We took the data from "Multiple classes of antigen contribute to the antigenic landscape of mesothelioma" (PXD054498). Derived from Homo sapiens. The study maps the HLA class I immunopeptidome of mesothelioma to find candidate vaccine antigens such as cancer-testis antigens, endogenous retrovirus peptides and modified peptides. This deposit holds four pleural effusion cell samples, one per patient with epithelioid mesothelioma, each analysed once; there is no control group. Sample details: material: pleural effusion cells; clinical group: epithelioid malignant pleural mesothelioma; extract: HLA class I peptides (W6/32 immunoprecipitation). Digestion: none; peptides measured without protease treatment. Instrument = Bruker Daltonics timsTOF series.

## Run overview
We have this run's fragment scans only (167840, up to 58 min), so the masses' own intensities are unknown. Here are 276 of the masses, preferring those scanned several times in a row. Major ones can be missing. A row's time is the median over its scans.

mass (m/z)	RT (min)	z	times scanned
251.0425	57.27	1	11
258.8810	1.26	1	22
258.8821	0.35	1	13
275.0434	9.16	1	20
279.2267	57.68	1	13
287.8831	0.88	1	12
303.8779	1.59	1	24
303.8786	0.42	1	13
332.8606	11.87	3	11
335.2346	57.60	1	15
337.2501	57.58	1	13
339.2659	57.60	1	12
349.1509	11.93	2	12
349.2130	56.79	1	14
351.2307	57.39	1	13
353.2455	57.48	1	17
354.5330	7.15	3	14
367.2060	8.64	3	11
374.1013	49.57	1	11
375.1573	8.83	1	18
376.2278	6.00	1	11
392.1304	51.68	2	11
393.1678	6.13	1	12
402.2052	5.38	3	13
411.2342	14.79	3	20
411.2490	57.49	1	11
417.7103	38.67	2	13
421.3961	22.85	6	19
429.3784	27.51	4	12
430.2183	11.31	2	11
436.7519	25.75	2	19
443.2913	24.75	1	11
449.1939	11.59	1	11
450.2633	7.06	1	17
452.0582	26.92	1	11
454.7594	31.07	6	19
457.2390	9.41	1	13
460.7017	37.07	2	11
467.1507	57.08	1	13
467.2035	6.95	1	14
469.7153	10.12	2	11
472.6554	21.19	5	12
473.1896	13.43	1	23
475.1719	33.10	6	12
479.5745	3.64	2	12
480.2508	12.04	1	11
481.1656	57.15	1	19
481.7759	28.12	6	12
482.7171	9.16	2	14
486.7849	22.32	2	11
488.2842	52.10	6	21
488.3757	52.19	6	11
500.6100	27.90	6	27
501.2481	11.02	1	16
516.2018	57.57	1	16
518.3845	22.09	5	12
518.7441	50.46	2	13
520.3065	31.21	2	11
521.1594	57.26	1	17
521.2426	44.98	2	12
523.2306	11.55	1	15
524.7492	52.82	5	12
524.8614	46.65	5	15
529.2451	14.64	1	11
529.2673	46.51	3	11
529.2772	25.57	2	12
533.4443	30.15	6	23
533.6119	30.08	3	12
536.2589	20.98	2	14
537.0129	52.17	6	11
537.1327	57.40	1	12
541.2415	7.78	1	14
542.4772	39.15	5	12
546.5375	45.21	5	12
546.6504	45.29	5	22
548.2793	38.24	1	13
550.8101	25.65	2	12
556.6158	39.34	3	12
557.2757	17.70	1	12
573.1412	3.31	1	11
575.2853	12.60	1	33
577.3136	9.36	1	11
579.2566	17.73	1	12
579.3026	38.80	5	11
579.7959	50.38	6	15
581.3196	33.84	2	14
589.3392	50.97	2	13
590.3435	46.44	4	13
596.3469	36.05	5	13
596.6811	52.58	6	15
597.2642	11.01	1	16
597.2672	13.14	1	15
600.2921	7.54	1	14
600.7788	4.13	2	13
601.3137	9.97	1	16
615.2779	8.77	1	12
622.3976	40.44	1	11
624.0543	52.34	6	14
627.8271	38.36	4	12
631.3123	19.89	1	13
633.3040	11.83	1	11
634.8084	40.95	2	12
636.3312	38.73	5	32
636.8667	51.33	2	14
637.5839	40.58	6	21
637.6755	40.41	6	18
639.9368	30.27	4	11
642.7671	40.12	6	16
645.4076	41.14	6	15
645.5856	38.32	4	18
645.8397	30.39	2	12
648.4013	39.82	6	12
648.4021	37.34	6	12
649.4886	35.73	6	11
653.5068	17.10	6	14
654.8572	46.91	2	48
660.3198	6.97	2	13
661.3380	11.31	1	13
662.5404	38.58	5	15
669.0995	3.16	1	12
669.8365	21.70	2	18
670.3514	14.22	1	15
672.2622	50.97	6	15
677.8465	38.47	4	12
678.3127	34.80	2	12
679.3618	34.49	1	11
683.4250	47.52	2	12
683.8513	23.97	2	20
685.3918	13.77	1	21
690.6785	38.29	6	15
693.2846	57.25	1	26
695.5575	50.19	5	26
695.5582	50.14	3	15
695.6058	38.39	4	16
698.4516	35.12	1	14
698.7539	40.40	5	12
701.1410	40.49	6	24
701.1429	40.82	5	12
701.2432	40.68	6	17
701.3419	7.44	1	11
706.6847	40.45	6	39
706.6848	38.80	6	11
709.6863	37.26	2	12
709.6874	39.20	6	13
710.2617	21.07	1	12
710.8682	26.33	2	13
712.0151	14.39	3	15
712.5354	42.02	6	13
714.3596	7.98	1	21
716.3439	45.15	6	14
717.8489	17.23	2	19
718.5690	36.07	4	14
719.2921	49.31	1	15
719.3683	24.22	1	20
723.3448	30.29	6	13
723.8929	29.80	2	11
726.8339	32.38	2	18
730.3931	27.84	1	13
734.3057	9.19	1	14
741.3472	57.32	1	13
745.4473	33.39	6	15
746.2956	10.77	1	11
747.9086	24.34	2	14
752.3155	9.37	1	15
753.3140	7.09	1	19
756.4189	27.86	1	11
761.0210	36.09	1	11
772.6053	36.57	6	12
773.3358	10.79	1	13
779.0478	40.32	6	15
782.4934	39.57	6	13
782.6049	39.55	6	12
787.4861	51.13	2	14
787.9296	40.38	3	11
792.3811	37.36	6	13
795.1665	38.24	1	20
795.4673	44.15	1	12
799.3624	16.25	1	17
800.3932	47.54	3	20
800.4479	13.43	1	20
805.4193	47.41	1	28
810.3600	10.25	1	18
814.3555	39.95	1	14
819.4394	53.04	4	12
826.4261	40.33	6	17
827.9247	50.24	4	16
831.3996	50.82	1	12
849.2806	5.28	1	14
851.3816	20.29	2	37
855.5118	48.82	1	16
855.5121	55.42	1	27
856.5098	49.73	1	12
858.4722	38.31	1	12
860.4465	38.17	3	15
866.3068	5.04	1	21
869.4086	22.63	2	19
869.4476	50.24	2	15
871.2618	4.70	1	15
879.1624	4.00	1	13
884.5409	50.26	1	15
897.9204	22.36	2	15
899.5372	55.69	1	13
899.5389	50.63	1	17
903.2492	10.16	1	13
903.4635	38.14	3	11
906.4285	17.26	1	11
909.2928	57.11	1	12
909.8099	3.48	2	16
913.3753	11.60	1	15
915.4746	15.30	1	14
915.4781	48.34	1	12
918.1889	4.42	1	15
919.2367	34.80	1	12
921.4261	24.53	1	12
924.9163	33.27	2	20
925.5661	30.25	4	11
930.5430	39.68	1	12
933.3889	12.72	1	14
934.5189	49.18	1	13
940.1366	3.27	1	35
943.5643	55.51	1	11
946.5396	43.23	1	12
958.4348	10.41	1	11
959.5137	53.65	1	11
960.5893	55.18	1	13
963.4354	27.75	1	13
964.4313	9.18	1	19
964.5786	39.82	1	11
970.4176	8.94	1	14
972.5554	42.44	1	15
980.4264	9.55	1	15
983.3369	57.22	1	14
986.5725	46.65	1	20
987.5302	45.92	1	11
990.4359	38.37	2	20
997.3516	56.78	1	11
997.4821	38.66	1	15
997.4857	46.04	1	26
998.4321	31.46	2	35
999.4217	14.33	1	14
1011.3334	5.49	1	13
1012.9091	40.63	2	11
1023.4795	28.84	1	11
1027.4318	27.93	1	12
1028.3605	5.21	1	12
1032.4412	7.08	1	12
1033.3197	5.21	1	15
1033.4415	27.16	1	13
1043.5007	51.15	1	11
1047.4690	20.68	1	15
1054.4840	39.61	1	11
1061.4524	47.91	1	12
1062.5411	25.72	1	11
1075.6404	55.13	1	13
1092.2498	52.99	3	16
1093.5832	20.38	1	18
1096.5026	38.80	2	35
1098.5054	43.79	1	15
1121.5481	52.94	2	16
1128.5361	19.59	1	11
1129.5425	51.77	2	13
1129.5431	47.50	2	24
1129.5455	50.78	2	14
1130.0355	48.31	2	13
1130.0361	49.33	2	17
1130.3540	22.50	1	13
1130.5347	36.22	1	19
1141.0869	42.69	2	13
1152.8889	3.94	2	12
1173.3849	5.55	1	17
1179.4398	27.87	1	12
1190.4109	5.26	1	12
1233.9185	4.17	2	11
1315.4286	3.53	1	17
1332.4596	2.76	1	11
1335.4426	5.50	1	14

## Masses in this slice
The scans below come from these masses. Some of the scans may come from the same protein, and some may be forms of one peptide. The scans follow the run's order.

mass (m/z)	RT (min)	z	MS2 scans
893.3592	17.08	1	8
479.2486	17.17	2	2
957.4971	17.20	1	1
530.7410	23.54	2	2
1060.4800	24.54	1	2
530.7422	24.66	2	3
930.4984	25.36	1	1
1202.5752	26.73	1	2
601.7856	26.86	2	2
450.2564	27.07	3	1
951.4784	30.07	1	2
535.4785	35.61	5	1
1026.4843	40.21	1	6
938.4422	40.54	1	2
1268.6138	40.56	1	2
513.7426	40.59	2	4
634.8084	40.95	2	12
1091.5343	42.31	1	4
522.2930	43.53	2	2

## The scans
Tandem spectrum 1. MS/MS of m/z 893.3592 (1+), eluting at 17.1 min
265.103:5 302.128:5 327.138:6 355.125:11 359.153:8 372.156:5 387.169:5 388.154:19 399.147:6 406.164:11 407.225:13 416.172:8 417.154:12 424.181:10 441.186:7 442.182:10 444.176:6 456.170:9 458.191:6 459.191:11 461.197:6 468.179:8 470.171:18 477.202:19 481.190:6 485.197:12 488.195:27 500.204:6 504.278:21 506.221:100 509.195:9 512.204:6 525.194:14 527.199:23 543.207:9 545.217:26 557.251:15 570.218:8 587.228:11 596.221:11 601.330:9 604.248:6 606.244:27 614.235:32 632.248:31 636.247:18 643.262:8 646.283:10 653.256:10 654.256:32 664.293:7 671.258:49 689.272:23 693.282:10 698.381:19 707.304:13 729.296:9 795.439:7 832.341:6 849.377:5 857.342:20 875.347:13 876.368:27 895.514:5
Matched peaks: 406.164 = y4, 477.202 = y5, 606.244 = y6, 707.304 = y7, 417.154 = b4, 488.195 = b5, 545.217 = b6, 632.248 = b7, 689.272 = b8, 388.154 = y4-H2O, 459.191 = y5-H2O, 399.147 = b4-H2O, 470.171 = b5-H2O, 527.199 = b6-H2O, 614.235 = b7-H2O, 671.258 = b8-H2O, 604.248 = a7, 875.347 = p-H2O, 302.128 = internal ATE, 359.153 = internal TEAG
Proposed peptides:
1. DATEAGSGW (0.99)
Source protein: Prostacyclin synthase (PTGIS, Q16647)

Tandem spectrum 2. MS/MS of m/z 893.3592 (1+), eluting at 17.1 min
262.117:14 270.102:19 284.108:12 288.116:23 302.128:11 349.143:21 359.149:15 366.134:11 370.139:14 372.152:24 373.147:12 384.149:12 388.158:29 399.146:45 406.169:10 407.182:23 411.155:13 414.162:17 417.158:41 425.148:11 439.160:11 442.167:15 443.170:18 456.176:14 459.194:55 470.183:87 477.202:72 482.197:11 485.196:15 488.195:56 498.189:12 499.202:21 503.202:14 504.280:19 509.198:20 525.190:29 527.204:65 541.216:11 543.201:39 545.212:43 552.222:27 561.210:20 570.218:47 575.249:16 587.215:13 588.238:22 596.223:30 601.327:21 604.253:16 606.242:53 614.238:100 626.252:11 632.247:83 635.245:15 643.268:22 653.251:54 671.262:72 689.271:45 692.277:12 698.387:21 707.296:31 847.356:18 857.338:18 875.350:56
The same precursor as scan 1 and at about the same time. The peaks in common include that scan's b5, b6, b7, b8, y4, y5, y6 and y7.
Matched peaks: 262.117 = y2, 349.143 = y3, 406.169 = y4, 477.202 = y5, 606.242 = y6, 707.296 = y7, 288.116 = b3, 417.158 = b4, 488.195 = b5, 545.212 = b6, 632.247 = b7, 689.271 = b8, 388.158 = y4-H2O, 459.194 = y5-H2O, 588.238 = y6-H2O, 399.146 = b4-H2O, 470.183 = b5-H2O, 527.204 = b6-H2O, 614.238 = b7-H2O, 671.262 = b8-H2O, 604.253 = a7, 875.350 = p-H2O, 302.128 = internal ATE, 359.149 = internal TEAG
Proposed peptides:
1. DATEAGSGW (0.99)
Source protein: Prostacyclin synthase (PTGIS, Q16647)

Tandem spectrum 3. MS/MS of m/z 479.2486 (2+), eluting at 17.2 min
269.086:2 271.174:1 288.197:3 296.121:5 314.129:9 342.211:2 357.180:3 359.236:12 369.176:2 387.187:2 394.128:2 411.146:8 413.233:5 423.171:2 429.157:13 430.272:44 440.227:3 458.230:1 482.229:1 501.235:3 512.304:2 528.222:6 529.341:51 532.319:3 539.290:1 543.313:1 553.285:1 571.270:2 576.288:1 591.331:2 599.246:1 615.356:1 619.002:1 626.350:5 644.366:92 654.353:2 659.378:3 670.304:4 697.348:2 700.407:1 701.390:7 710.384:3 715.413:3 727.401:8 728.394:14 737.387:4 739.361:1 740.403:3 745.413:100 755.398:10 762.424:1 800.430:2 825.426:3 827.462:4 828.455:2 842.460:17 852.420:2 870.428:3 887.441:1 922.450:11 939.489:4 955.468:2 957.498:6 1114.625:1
Matched peaks: 288.197 = y2, 359.236 = y3, 430.272 = y4, 529.341 = y5, 644.366 = y6, 745.413 = y7, 842.460 = y8, 314.129 = b3, 429.157 = b4, 528.222 = b5, 670.304 = b7, 271.174 = y2-NH3, 342.211 = y3-NH3, 512.304 = y5-NH3, 626.350 = y6-H2O, 727.401 = y7-H2O, 728.394 = y7-NH3, 825.426 = y8-NH3, 296.121 = b3-H2O, 411.146 = b4-H2O, 957.498 = p, 387.187 = internal TDVA
Proposed peptides:
1. DPTDVAALR (0.99)
Source protein: TBC1 domain family member 20 (TBC1D20, Q96BZ9)

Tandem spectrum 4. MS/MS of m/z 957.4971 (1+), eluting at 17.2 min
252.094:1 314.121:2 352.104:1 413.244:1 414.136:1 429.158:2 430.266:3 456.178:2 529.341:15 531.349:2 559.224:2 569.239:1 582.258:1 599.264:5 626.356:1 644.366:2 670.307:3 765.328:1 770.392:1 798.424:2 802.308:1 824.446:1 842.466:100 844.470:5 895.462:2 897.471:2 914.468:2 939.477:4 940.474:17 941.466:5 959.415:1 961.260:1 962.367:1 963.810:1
The same neutral mass as scan 3, at another charge and at about the same time. Recurring here: scan 3's b4, b7, y5, y6 and y8.
Matched peaks: 529.341 = y5, 644.366 = y6, 842.466 = y8, 429.158 = b4, 599.264 = b6, 670.307 = b7, 413.244 = y4-NH3, 626.356 = y6-H2O, 824.446 = y8-H2O, 939.477 = p-H2O, 940.474 = p-NH3, 941.466 = p-NH3 iso1
Proposed peptides:
1. DPTDVAALR (0.99)
Source protein: TBC1 domain family member 20 (TBC1D20, Q96BZ9)

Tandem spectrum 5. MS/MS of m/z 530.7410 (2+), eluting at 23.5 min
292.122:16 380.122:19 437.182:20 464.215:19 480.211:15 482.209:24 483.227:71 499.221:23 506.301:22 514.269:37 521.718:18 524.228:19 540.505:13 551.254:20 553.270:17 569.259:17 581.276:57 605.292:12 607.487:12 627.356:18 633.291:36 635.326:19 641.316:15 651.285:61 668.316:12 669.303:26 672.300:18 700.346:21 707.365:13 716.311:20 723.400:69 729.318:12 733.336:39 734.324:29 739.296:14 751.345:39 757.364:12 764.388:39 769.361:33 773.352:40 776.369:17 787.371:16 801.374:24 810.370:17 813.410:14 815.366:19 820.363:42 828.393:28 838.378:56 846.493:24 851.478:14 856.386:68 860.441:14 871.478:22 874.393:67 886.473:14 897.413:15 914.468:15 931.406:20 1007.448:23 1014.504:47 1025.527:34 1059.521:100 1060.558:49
Matched peaks: 292.122 = y2, 480.211 = y4, 716.311 = y6, 773.352 = y7, 874.393 = y8, 482.209 = b4, 581.276 = b5, 668.316 = b6, 769.361 = b7, 856.386 = b8, 464.215 = b4-H2O, 751.345 = b7-H2O, 838.378 = b8-H2O, 828.393 = a8, 521.718 = p-H2O 2+
Proposed peptides:
1. WTGHVSTSW (0.99)
Source protein: Ral GTPase-activating protein subunit beta (RALGAPB, Q86X10)

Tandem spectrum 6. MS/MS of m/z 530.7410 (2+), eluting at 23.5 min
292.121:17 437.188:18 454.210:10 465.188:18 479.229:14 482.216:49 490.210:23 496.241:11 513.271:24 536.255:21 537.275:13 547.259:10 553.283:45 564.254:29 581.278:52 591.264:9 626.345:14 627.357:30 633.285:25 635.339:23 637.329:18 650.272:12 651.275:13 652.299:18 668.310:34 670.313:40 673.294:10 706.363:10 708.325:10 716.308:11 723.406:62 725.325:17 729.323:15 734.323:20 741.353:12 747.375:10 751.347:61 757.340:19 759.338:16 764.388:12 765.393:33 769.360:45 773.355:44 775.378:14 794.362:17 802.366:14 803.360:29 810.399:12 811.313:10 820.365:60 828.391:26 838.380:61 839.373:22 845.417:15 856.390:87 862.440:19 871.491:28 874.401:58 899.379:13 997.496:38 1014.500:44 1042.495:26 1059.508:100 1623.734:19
Same precursor as scan 5 and at about the same time. Recurring here: that scan's b4, b5, b6, b7, b8, y7 and y8.
Matched peaks: 773.355 = y7, 874.401 = y8, 482.216 = b4, 581.278 = b5, 668.310 = b6, 769.360 = b7, 856.390 = b8, 751.347 = b7-H2O, 838.380 = b8-H2O, 454.210 = a4, 553.283 = a5, 741.353 = a7, 828.391 = a8, 839.373 = b8-H2O iso1
Proposed peptides:
1. WTGHVSTSW (0.99)
Source protein: Ral GTPase-activating protein subunit beta (RALGAPB, Q86X10)

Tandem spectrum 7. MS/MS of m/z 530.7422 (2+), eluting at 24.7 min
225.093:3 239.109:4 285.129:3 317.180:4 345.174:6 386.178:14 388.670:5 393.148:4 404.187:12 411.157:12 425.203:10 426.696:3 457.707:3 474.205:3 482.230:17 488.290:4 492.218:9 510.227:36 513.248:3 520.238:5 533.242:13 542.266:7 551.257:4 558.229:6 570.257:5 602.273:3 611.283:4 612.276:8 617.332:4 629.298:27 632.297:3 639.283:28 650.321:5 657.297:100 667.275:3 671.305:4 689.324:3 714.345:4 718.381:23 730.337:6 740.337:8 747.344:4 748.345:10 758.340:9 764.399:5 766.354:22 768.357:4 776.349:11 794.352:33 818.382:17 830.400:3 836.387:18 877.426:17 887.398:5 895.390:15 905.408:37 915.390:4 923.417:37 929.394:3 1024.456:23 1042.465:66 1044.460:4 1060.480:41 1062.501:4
Matched peaks: 404.187 = y3, 551.257 = y4, 650.321 = y5, 836.387 = y7, 923.417 = y8, 225.093 = b2, 411.157 = b4, 510.227 = b5, 657.297 = b6, 794.352 = b7, 895.390 = b8, 386.178 = y3-H2O, 533.242 = y4-H2O, 747.344 = y6-H2O, 818.382 = y7-H2O, 905.408 = y8-H2O, 393.148 = b4-H2O, 492.218 = b5-H2O, 639.283 = b6-H2O, 776.349 = b7-H2O, 388.670 = b7-H2O 2+, 482.230 = a5, 629.298 = a6, 766.354 = a7, 1060.480 = p, 239.109 = internal HT, 285.129 = internal FH
Proposed peptides:
1. HSADVFHTF (0.99)
Source protein: Prostacyclin synthase (PTGIS, Q16647)

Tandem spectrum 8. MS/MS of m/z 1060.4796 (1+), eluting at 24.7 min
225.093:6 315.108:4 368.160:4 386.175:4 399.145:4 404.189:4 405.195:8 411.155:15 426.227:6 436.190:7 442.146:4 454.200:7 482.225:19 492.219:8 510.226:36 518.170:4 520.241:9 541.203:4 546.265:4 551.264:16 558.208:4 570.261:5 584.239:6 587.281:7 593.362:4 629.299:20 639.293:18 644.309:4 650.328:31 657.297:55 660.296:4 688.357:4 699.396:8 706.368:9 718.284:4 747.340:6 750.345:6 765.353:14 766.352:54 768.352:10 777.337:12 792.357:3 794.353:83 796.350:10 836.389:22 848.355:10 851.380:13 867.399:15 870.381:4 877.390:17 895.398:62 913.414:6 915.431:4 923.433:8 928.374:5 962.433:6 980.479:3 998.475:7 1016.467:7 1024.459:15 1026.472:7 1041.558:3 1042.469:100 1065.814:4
The same neutral mass as scan 7, in a different charge state and at about the same time. Recurring here: scan 7's b6, b7, b8, y3, y4, y5, y7 and y8.
Matched peaks: 404.189 = y3, 551.264 = y4, 650.328 = y5, 765.353 = y6, 836.389 = y7, 923.433 = y8, 225.093 = b2, 411.155 = b4, 510.226 = b5, 657.297 = b6, 794.353 = b7, 895.398 = b8, 386.175 = y3-H2O, 747.340 = y6-H2O, 492.219 = b5-H2O, 639.293 = b6-H2O, 877.390 = b8-H2O, 629.299 = a6, 766.352 = a7, 867.399 = a8, 1042.469 = p-H2O
Proposed peptides:
1. HSADVFHTF (0.99)
Source protein: Prostacyclin synthase (PTGIS, Q16647)

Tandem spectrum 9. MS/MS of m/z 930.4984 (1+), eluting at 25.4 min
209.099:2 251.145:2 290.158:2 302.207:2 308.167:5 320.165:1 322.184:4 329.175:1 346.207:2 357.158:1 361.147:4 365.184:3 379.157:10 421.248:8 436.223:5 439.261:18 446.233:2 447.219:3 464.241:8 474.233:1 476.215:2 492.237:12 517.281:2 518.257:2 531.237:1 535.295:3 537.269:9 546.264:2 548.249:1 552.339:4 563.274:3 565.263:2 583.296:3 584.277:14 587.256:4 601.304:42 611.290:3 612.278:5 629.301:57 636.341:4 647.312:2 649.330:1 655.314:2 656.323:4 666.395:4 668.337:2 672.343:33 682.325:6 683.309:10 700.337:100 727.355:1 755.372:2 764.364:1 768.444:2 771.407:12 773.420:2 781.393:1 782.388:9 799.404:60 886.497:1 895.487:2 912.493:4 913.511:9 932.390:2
Matched peaks: 302.207 = y3, 439.261 = y4, 552.339 = y5, 666.395 = y6, 379.157 = b3, 492.237 = b4, 629.301 = b5, 700.337 = b6, 799.404 = b7, 421.248 = y4-H2O, 474.233 = b4-H2O, 611.290 = b5-H2O, 612.278 = b5-NH3, 682.325 = b6-H2O, 683.309 = b6-NH3, 781.393 = b7-H2O, 782.388 = b7-NH3, 464.241 = a4, 601.304 = a5, 672.343 = a6, 771.407 = a7, 912.493 = p-H2O, 209.099 = internal HA, 251.145 = internal LH, 308.167 = internal HAV, 322.184 = internal LHA, 329.175 = internal TNL, 436.223 = internal NLHA
Proposed peptides:
1. YTNLHAVL (0.99)
Source protein: Prostacyclin synthase (PTGIS, Q16647)

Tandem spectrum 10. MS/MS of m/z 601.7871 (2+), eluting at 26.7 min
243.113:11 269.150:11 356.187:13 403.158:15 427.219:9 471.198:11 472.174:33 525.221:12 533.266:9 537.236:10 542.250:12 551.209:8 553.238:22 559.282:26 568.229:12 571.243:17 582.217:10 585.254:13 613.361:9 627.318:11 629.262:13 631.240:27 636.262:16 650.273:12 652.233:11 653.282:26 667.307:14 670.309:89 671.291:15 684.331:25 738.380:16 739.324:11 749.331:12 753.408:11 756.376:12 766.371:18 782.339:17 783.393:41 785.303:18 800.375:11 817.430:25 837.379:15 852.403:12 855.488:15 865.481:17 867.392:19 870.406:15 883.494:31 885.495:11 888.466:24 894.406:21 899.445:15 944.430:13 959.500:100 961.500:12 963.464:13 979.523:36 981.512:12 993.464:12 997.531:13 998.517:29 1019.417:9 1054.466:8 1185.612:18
Matched peaks: 533.266 = y4, 542.250 = b5, 670.309 = b6, 783.393 = b7, 403.158 = y3-NH3, 525.221 = b5-NH3, 653.282 = b6-NH3, 766.371 = b7-NH3, 852.403 = b8-H2O, 356.187 = internal NQI, 472.174 = internal NDNQ
Proposed peptides:
1. VVNDNQISQW (0.99)
Source protein: Tubulin-specific chaperone E (TBCE, Q15813)
Another precursor seems to contribute: EIAAQRTINW/2 at m/z 601.32, with 817.430 = y6, 883.494 = b8, 888.466 = y7, 959.500 = y8, 997.531 = b9

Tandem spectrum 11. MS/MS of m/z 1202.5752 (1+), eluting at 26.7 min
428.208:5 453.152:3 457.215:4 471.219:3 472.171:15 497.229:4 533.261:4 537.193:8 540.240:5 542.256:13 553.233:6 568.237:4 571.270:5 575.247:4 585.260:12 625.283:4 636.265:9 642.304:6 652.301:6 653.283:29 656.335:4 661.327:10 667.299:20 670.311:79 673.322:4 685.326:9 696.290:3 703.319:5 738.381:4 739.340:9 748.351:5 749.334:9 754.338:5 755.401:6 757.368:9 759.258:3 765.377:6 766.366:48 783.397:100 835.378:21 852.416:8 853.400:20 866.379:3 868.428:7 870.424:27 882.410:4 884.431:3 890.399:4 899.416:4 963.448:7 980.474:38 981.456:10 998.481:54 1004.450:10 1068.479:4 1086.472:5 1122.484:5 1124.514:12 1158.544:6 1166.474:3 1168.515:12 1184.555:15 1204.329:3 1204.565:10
Same neutral mass as scan 10, in a different charge state and at about the same time. Shared peaks include that scan's b5, b6, b7 and y4.
Matched peaks: 533.261 = y4, 661.327 = y5, 890.399 = y7, 1004.450 = y8, 428.208 = b4, 542.256 = b5, 670.311 = b6, 783.397 = b7, 870.424 = b8, 998.481 = b9, 757.368 = y6-H2O, 1086.472 = y9-NH3, 652.301 = b6-H2O, 653.283 = b6-NH3, 765.377 = b7-H2O, 766.366 = b7-NH3, 852.416 = b8-H2O, 853.400 = b8-NH3, 980.474 = b9-H2O, 981.456 = b9-NH3, 755.401 = a7, 1184.555 = p-H2O, 471.219 = internal DNQI, 472.171 = internal NDNQ
Proposed peptides:
1. VVNDNQISQW (0.99)
Source protein: Tubulin-specific chaperone E (TBCE, Q15813)

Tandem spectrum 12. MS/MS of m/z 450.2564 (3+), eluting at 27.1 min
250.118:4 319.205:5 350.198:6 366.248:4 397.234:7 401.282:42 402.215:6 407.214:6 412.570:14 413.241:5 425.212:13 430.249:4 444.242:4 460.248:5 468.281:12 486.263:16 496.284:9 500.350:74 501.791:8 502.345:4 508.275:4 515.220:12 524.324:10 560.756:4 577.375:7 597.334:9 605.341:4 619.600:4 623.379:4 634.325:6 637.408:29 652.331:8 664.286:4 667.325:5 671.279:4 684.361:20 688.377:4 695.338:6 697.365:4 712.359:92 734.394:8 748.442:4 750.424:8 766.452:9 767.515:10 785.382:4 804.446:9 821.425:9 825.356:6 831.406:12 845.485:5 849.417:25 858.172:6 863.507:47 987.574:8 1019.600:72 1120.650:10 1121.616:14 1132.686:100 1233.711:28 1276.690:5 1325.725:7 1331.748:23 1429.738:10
Matched peaks: 401.282 = y3, 500.350 = y4, 637.408 = y5, 319.205 = y5 2+, 766.452 = y6, 863.507 = y7, 1019.600 = y8, 1132.686 = y9, 1233.711 = y10, 486.263 = b4, 712.359 = b6, 849.417 = b7, 425.212 = b7 2+, 748.442 = y6-H2O, 845.485 = y7-H2O, 501.791 = y8-NH3 2+, 695.338 = b6-NH3, 831.406 = b7-H2O, 684.361 = a6, 821.425 = a7, 496.284 = internal IRPE
Proposed peptides:
1. DTIRPEHVLRL (0.99)
Source protein: Protein unc-119 homolog B (UNC119B, A6NIH7)

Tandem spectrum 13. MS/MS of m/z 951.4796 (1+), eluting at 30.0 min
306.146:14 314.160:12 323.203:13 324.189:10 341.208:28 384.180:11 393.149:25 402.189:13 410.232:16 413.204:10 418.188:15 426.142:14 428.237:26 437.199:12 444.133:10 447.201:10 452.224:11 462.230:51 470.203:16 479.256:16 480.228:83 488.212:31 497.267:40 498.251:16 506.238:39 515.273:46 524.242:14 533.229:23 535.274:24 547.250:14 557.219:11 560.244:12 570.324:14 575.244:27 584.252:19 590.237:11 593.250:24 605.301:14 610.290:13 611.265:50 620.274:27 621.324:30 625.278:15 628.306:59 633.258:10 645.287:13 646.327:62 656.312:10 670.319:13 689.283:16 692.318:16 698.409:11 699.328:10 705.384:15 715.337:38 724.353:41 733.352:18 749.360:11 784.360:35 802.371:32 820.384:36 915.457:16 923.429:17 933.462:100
Matched peaks: 437.199 = y4, 524.242 = y5, 611.265 = y6, 724.353 = y7, 341.208 = b3, 428.237 = b4, 515.273 = b5, 646.327 = b6, 733.352 = b7, 820.384 = b8, 506.238 = y5-H2O, 593.250 = y6-H2O, 410.232 = b4-H2O, 497.267 = b5-H2O, 498.251 = b5-NH3, 628.306 = b6-H2O, 715.337 = b7-H2O, 802.371 = b8-H2O, 933.462 = p-H2O
Proposed peptides:
1. QVISSMSSL (0.99)
Source protein: Protein furry homolog (FRY, Q5TBA9)

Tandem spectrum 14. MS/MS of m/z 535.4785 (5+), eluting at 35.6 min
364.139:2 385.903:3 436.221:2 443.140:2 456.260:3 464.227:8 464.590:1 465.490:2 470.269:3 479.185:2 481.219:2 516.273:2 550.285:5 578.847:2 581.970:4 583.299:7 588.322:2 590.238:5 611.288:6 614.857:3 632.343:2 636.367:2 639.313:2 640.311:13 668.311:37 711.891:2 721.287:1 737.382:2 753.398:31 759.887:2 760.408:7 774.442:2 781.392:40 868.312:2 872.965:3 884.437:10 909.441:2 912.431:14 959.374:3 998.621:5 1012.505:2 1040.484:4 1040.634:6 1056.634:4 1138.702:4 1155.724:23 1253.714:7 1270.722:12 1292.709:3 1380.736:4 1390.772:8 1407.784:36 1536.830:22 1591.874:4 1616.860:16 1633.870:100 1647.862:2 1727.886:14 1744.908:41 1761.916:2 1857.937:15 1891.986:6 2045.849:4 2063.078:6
Matched peaks: 1056.634 = y8, 385.903 = y9 3+, 1270.722 = y10, 1407.784 = y11, 1536.830 = y12, 1633.870 = y13, 1761.916 = y14, 2063.078 = y17, 737.382 = y18 3+, 464.227 = b4, 611.288 = b5, 668.311 = b6, 781.392 = b7, 912.431 = b8, 1040.484 = b9, 1253.714 = y10-NH3, 1390.772 = y11-NH3, 760.408 = y12-NH3 2+, 1616.860 = y13-NH3, 1744.908 = y14-NH3, 872.965 = y14-NH3 2+, 436.221 = a4, 583.299 = a5, 640.311 = a6, 753.398 = a7, 884.437 = a8, 1012.505 = a9, 479.185 = internal PEHD
Proposed peptides:
1. SRYGFGLMQPEHDVPVRYRIRP (0.99)
Source protein: Prostacyclin synthase (PTGIS, Q16647)

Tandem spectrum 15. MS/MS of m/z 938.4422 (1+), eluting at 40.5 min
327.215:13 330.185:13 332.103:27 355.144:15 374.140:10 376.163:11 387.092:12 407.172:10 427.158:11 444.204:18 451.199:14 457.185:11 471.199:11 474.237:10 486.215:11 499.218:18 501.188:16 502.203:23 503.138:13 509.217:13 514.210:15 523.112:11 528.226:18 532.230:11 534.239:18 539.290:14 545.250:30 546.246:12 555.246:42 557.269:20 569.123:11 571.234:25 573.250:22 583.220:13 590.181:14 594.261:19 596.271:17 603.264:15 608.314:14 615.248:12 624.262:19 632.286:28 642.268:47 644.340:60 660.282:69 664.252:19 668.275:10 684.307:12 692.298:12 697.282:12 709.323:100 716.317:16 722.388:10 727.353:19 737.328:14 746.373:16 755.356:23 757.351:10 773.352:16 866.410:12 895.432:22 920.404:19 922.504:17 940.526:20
Matched peaks: 722.388 = y7, 332.103 = b3, 502.203 = b5, 573.250 = b6, 660.282 = b7, 773.352 = b8, 555.246 = b6-H2O, 642.268 = b7-H2O, 755.356 = b8-H2O, 545.250 = a6, 632.286 = a7, 920.404 = p-H2O, 546.246 = a6 iso1
Proposed peptides:
1. SEDIGASIF (0.95)
Source protein: Ral GTPase-activating protein subunit beta (RALGAPB, Q86X10)

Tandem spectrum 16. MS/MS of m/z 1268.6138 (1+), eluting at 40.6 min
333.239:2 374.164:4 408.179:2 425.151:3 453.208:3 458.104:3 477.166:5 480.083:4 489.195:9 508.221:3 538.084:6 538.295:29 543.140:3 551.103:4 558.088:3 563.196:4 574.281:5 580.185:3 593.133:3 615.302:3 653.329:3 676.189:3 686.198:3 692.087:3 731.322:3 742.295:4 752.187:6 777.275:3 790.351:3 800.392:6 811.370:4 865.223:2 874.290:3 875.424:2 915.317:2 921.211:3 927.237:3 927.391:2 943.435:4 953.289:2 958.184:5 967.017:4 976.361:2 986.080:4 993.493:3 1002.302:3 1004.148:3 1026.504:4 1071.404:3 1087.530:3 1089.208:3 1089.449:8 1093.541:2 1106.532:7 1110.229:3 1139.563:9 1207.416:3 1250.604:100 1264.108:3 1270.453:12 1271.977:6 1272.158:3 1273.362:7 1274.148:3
Matched peaks: 538.295 = y4, 653.329 = y5, 800.392 = y6, 1026.504 = y8, 1139.563 = y9, 731.322 = b6, 1087.530 = b9, 1250.604 = p-H2O, 374.164 = internal PEF, 489.195 = internal PEFD
Proposed peptides:
1. EIPEFDLSRY (0.99)
Source protein: Prostacyclin synthase (PTGIS, Q16647)

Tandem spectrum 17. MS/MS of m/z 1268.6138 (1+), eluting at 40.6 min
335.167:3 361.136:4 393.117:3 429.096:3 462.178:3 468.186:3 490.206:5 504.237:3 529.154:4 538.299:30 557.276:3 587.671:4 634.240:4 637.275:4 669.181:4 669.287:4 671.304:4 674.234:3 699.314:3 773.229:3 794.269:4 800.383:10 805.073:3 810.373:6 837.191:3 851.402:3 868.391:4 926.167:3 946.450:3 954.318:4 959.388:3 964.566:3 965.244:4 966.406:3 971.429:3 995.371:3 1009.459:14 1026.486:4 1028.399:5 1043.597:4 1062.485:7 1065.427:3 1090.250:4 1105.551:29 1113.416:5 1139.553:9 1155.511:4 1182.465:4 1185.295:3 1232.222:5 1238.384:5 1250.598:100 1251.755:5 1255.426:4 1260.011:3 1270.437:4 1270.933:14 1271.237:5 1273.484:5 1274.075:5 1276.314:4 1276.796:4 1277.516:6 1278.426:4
The same precursor as scan 16 and at about the same time. The peaks in common include scan 16's y4, y6, y8 and y9.
Matched peaks: 538.299 = y4, 800.383 = y6, 1026.486 = y8, 1139.553 = y9, 1009.459 = y8-NH3, 1250.598 = p-H2O
Proposed peptides:
1. EIPEFDLSRY (0.90)
Source protein: Prostacyclin synthase (PTGIS, Q16647)

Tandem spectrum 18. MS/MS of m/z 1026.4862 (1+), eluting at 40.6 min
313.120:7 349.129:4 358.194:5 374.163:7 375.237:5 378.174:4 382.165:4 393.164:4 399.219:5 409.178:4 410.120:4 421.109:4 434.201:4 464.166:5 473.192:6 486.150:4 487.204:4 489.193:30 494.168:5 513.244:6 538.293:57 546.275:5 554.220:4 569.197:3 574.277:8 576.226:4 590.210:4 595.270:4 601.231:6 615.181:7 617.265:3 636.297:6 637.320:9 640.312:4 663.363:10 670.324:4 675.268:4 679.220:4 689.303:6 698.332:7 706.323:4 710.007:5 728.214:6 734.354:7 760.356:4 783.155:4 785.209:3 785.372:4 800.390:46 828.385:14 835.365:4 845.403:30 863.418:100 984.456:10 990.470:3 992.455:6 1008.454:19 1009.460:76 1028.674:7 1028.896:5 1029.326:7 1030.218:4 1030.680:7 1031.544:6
Against scan 16, this peptide measures about 242.13 Da lighter. Recurring here: that scan's y4 and y6. Moved by the same mass: scan 16's b6 to 489.193 (b4 here), b9 to 845.403 (b7 here).
Matched peaks: 538.293 = y4, 800.390 = y6, 374.163 = b3, 489.193 = b4, 689.303 = b6, 845.403 = b7, 636.297 = y5-NH3, 828.385 = b7-NH3, 1008.454 = p-H2O, 1009.460 = p-NH3
Proposed peptides:
1. PEFDLSRY (0.99)
Source protein: Prostacyclin synthase (PTGIS, Q16647)

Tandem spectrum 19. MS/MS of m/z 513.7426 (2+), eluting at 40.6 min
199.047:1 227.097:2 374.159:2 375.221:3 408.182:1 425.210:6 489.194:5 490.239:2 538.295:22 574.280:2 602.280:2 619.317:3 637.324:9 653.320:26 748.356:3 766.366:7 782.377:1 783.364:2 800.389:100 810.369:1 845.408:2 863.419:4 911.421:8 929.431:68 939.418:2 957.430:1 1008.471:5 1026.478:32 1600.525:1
Same neutral mass as scan 18, in a different charge state and at about the same time. The peaks in common include that scan's b4, b7, y4 and y6.
Matched peaks: 425.210 = y3, 538.295 = y4, 653.320 = y5, 800.389 = y6, 929.431 = y7, 227.097 = b2, 489.194 = b4, 602.280 = b5, 845.408 = b7, 408.182 = y3-NH3, 782.377 = y6-H2O, 783.364 = y6-NH3, 911.421 = y7-H2O, 574.280 = a5, 1026.478 = p
Proposed peptides:
1. PEFDLSRY (0.99)
Source protein: Prostacyclin synthase (PTGIS, Q16647)

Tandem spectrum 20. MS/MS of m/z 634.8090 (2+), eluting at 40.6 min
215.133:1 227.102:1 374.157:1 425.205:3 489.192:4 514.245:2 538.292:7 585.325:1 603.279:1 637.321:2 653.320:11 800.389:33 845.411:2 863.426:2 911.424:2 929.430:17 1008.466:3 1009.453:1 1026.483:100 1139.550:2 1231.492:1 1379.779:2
Same neutral mass as scan 16, at another charge and at about the same time. Shared peaks include scan 16's y4, y5, y6, y8 and y9.
Matched peaks: 425.205 = y3, 538.292 = y4, 653.320 = y5, 800.389 = y6, 929.430 = y7, 1026.483 = y8, 1139.550 = y9, 911.424 = y7-H2O, 1008.466 = y8-H2O, 1009.453 = y8-NH3, 215.133 = a2, 227.102 = internal PE, 489.192 = internal PEFD
Proposed peptides:
1. EIPEFDLSRY (0.99)
Source protein: Prostacyclin synthase (PTGIS, Q16647)

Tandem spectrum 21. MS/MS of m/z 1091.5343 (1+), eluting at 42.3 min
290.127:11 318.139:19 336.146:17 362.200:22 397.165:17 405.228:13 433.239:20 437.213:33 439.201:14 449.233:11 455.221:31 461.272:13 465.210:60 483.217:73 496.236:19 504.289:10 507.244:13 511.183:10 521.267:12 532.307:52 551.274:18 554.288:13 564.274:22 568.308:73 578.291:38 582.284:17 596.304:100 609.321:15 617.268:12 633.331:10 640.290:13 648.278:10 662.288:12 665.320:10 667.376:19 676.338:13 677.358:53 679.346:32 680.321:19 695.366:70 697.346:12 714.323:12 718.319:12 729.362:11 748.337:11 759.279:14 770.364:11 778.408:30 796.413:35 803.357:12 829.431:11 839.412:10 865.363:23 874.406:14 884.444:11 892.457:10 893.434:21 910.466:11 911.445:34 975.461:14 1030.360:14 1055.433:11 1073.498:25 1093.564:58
Matched peaks: 397.165 = y3, 496.236 = y4, 609.321 = y5, 336.146 = b3, 483.217 = b4, 596.304 = b5, 695.366 = b6, 796.413 = b7, 910.466 = b8, 839.412 = y7-H2O, 911.445 = y8-NH3, 465.210 = b4-H2O, 578.291 = b5-H2O, 677.358 = b6-H2O, 778.408 = b7-H2O, 892.457 = b8-H2O, 893.434 = b8-NH3, 455.221 = a4, 568.308 = a5, 667.376 = a6, 1073.498 = p-H2O, 362.200 = internal TFI, 433.239 = internal ATFI, 461.272 = internal TFIV
Proposed peptides:
1. YATFIVTNY (0.99)
Source protein: NmrA-like family domain-containing protein 1 (NMRAL1, Q9HBL8)

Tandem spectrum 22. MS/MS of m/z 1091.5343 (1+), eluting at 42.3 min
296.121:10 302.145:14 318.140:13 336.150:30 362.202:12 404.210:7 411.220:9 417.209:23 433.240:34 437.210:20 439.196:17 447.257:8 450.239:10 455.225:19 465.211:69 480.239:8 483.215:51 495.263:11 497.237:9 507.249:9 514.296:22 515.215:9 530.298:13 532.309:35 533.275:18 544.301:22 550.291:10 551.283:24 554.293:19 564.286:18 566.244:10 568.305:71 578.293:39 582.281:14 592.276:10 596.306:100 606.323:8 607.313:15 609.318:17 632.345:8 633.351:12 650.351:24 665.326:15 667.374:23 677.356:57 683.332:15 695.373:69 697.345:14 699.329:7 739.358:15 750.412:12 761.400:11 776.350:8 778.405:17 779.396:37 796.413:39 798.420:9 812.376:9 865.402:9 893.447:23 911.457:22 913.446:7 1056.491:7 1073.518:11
Matched peaks: 296.121 = y2, 609.318 = y5, 336.150 = b3, 483.215 = b4, 596.306 = b5, 683.332 = b6, 796.413 = b7, 739.358 = y6-NH3, 465.211 = b4-H2O, 578.293 = b5-H2O, 665.326 = b6-H2O, 778.405 = b7-H2O, 455.225 = a4, 568.305 = a5, 1073.518 = p-H2O
Proposed peptides:
1. FTSFISLYN (0.50)
2. YATFIVTNY (0.40)
Different peptides fit this precursor.

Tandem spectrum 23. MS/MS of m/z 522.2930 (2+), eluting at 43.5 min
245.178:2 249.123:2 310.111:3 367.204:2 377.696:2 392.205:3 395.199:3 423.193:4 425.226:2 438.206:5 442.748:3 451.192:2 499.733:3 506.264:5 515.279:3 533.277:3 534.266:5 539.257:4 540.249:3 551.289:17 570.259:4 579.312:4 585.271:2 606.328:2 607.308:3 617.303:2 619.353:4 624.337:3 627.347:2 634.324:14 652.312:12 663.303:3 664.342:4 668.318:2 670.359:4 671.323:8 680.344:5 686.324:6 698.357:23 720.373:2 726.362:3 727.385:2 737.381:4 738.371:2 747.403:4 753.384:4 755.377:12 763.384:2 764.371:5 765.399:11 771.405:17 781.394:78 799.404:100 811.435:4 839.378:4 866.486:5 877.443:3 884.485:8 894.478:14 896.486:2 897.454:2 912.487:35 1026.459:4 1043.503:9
Matched peaks: 438.206 = b4, 551.289 = b5, 698.357 = b6, 799.404 = b7, 912.487 = b8, 533.277 = b5-H2O, 534.266 = b5-NH3, 680.344 = b6-H2O, 781.394 = b7-H2O, 894.478 = b8-H2O, 670.359 = a6, 771.405 = a7, 884.485 = a8, 249.123 = internal FT, 310.111 = internal HGD, 423.193 = internal HGDI
Proposed peptides:
1. KHGDIFTIL (0.99)
Source protein: Prostacyclin synthase (PTGIS, Q16647)

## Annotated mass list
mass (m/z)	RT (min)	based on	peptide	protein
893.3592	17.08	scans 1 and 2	DATEAGSGW	PTGIS
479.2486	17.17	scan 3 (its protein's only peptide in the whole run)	DPTDVAALR	TBC1D20 (rests on one peptide)
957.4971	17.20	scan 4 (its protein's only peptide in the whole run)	DPTDVAALR	TBC1D20 (rests on one peptide)
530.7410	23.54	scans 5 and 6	WTGHVSTSW	RALGAPB
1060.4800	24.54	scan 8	HSADVFHTF	PTGIS
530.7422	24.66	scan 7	HSADVFHTF	PTGIS
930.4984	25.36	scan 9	YTNLHAVL	PTGIS
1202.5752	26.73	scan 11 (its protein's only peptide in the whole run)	VVNDNQISQW	TBCE (rests on one peptide)
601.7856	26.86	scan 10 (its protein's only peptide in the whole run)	VVNDNQISQW	TBCE (rests on one peptide)
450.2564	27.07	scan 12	DTIRPEHVLRL	UNC119B
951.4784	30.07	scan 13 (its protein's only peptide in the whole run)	QVISSMSSL	FRY (rests on one peptide)
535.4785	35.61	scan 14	SRYGFGLMQPEHDVPVRYRIRP	PTGIS
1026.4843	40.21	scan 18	PEFDLSRY	PTGIS
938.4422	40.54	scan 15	SEDIGASIF	RALGAPB
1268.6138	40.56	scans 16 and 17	EIPEFDLSRY	PTGIS
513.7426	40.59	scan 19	PEFDLSRY	PTGIS
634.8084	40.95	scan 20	EIPEFDLSRY	PTGIS
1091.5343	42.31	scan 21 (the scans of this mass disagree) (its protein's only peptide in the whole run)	YATFIVTNY	NMRAL1 (rests on one peptide)
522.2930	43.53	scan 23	KHGDIFTIL	PTGIS

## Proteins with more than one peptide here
- Scans 1, 2, 7, 8, 9, 14, 16, 17, 18, 19, 20 and 23: 7 peptides of Prostacyclin synthase (PTGIS, Q16647). These scans cover residues 60-68, 141-148, 151-159, 199-207 and 472-500 of its 500 residues.
- Scans 5, 6 and 15: 2 peptides of Ral GTPase-activating protein subunit beta (RALGAPB, Q86X10). These scans cover residues 1211-1219 and 1237-1245 of its 1494 residues.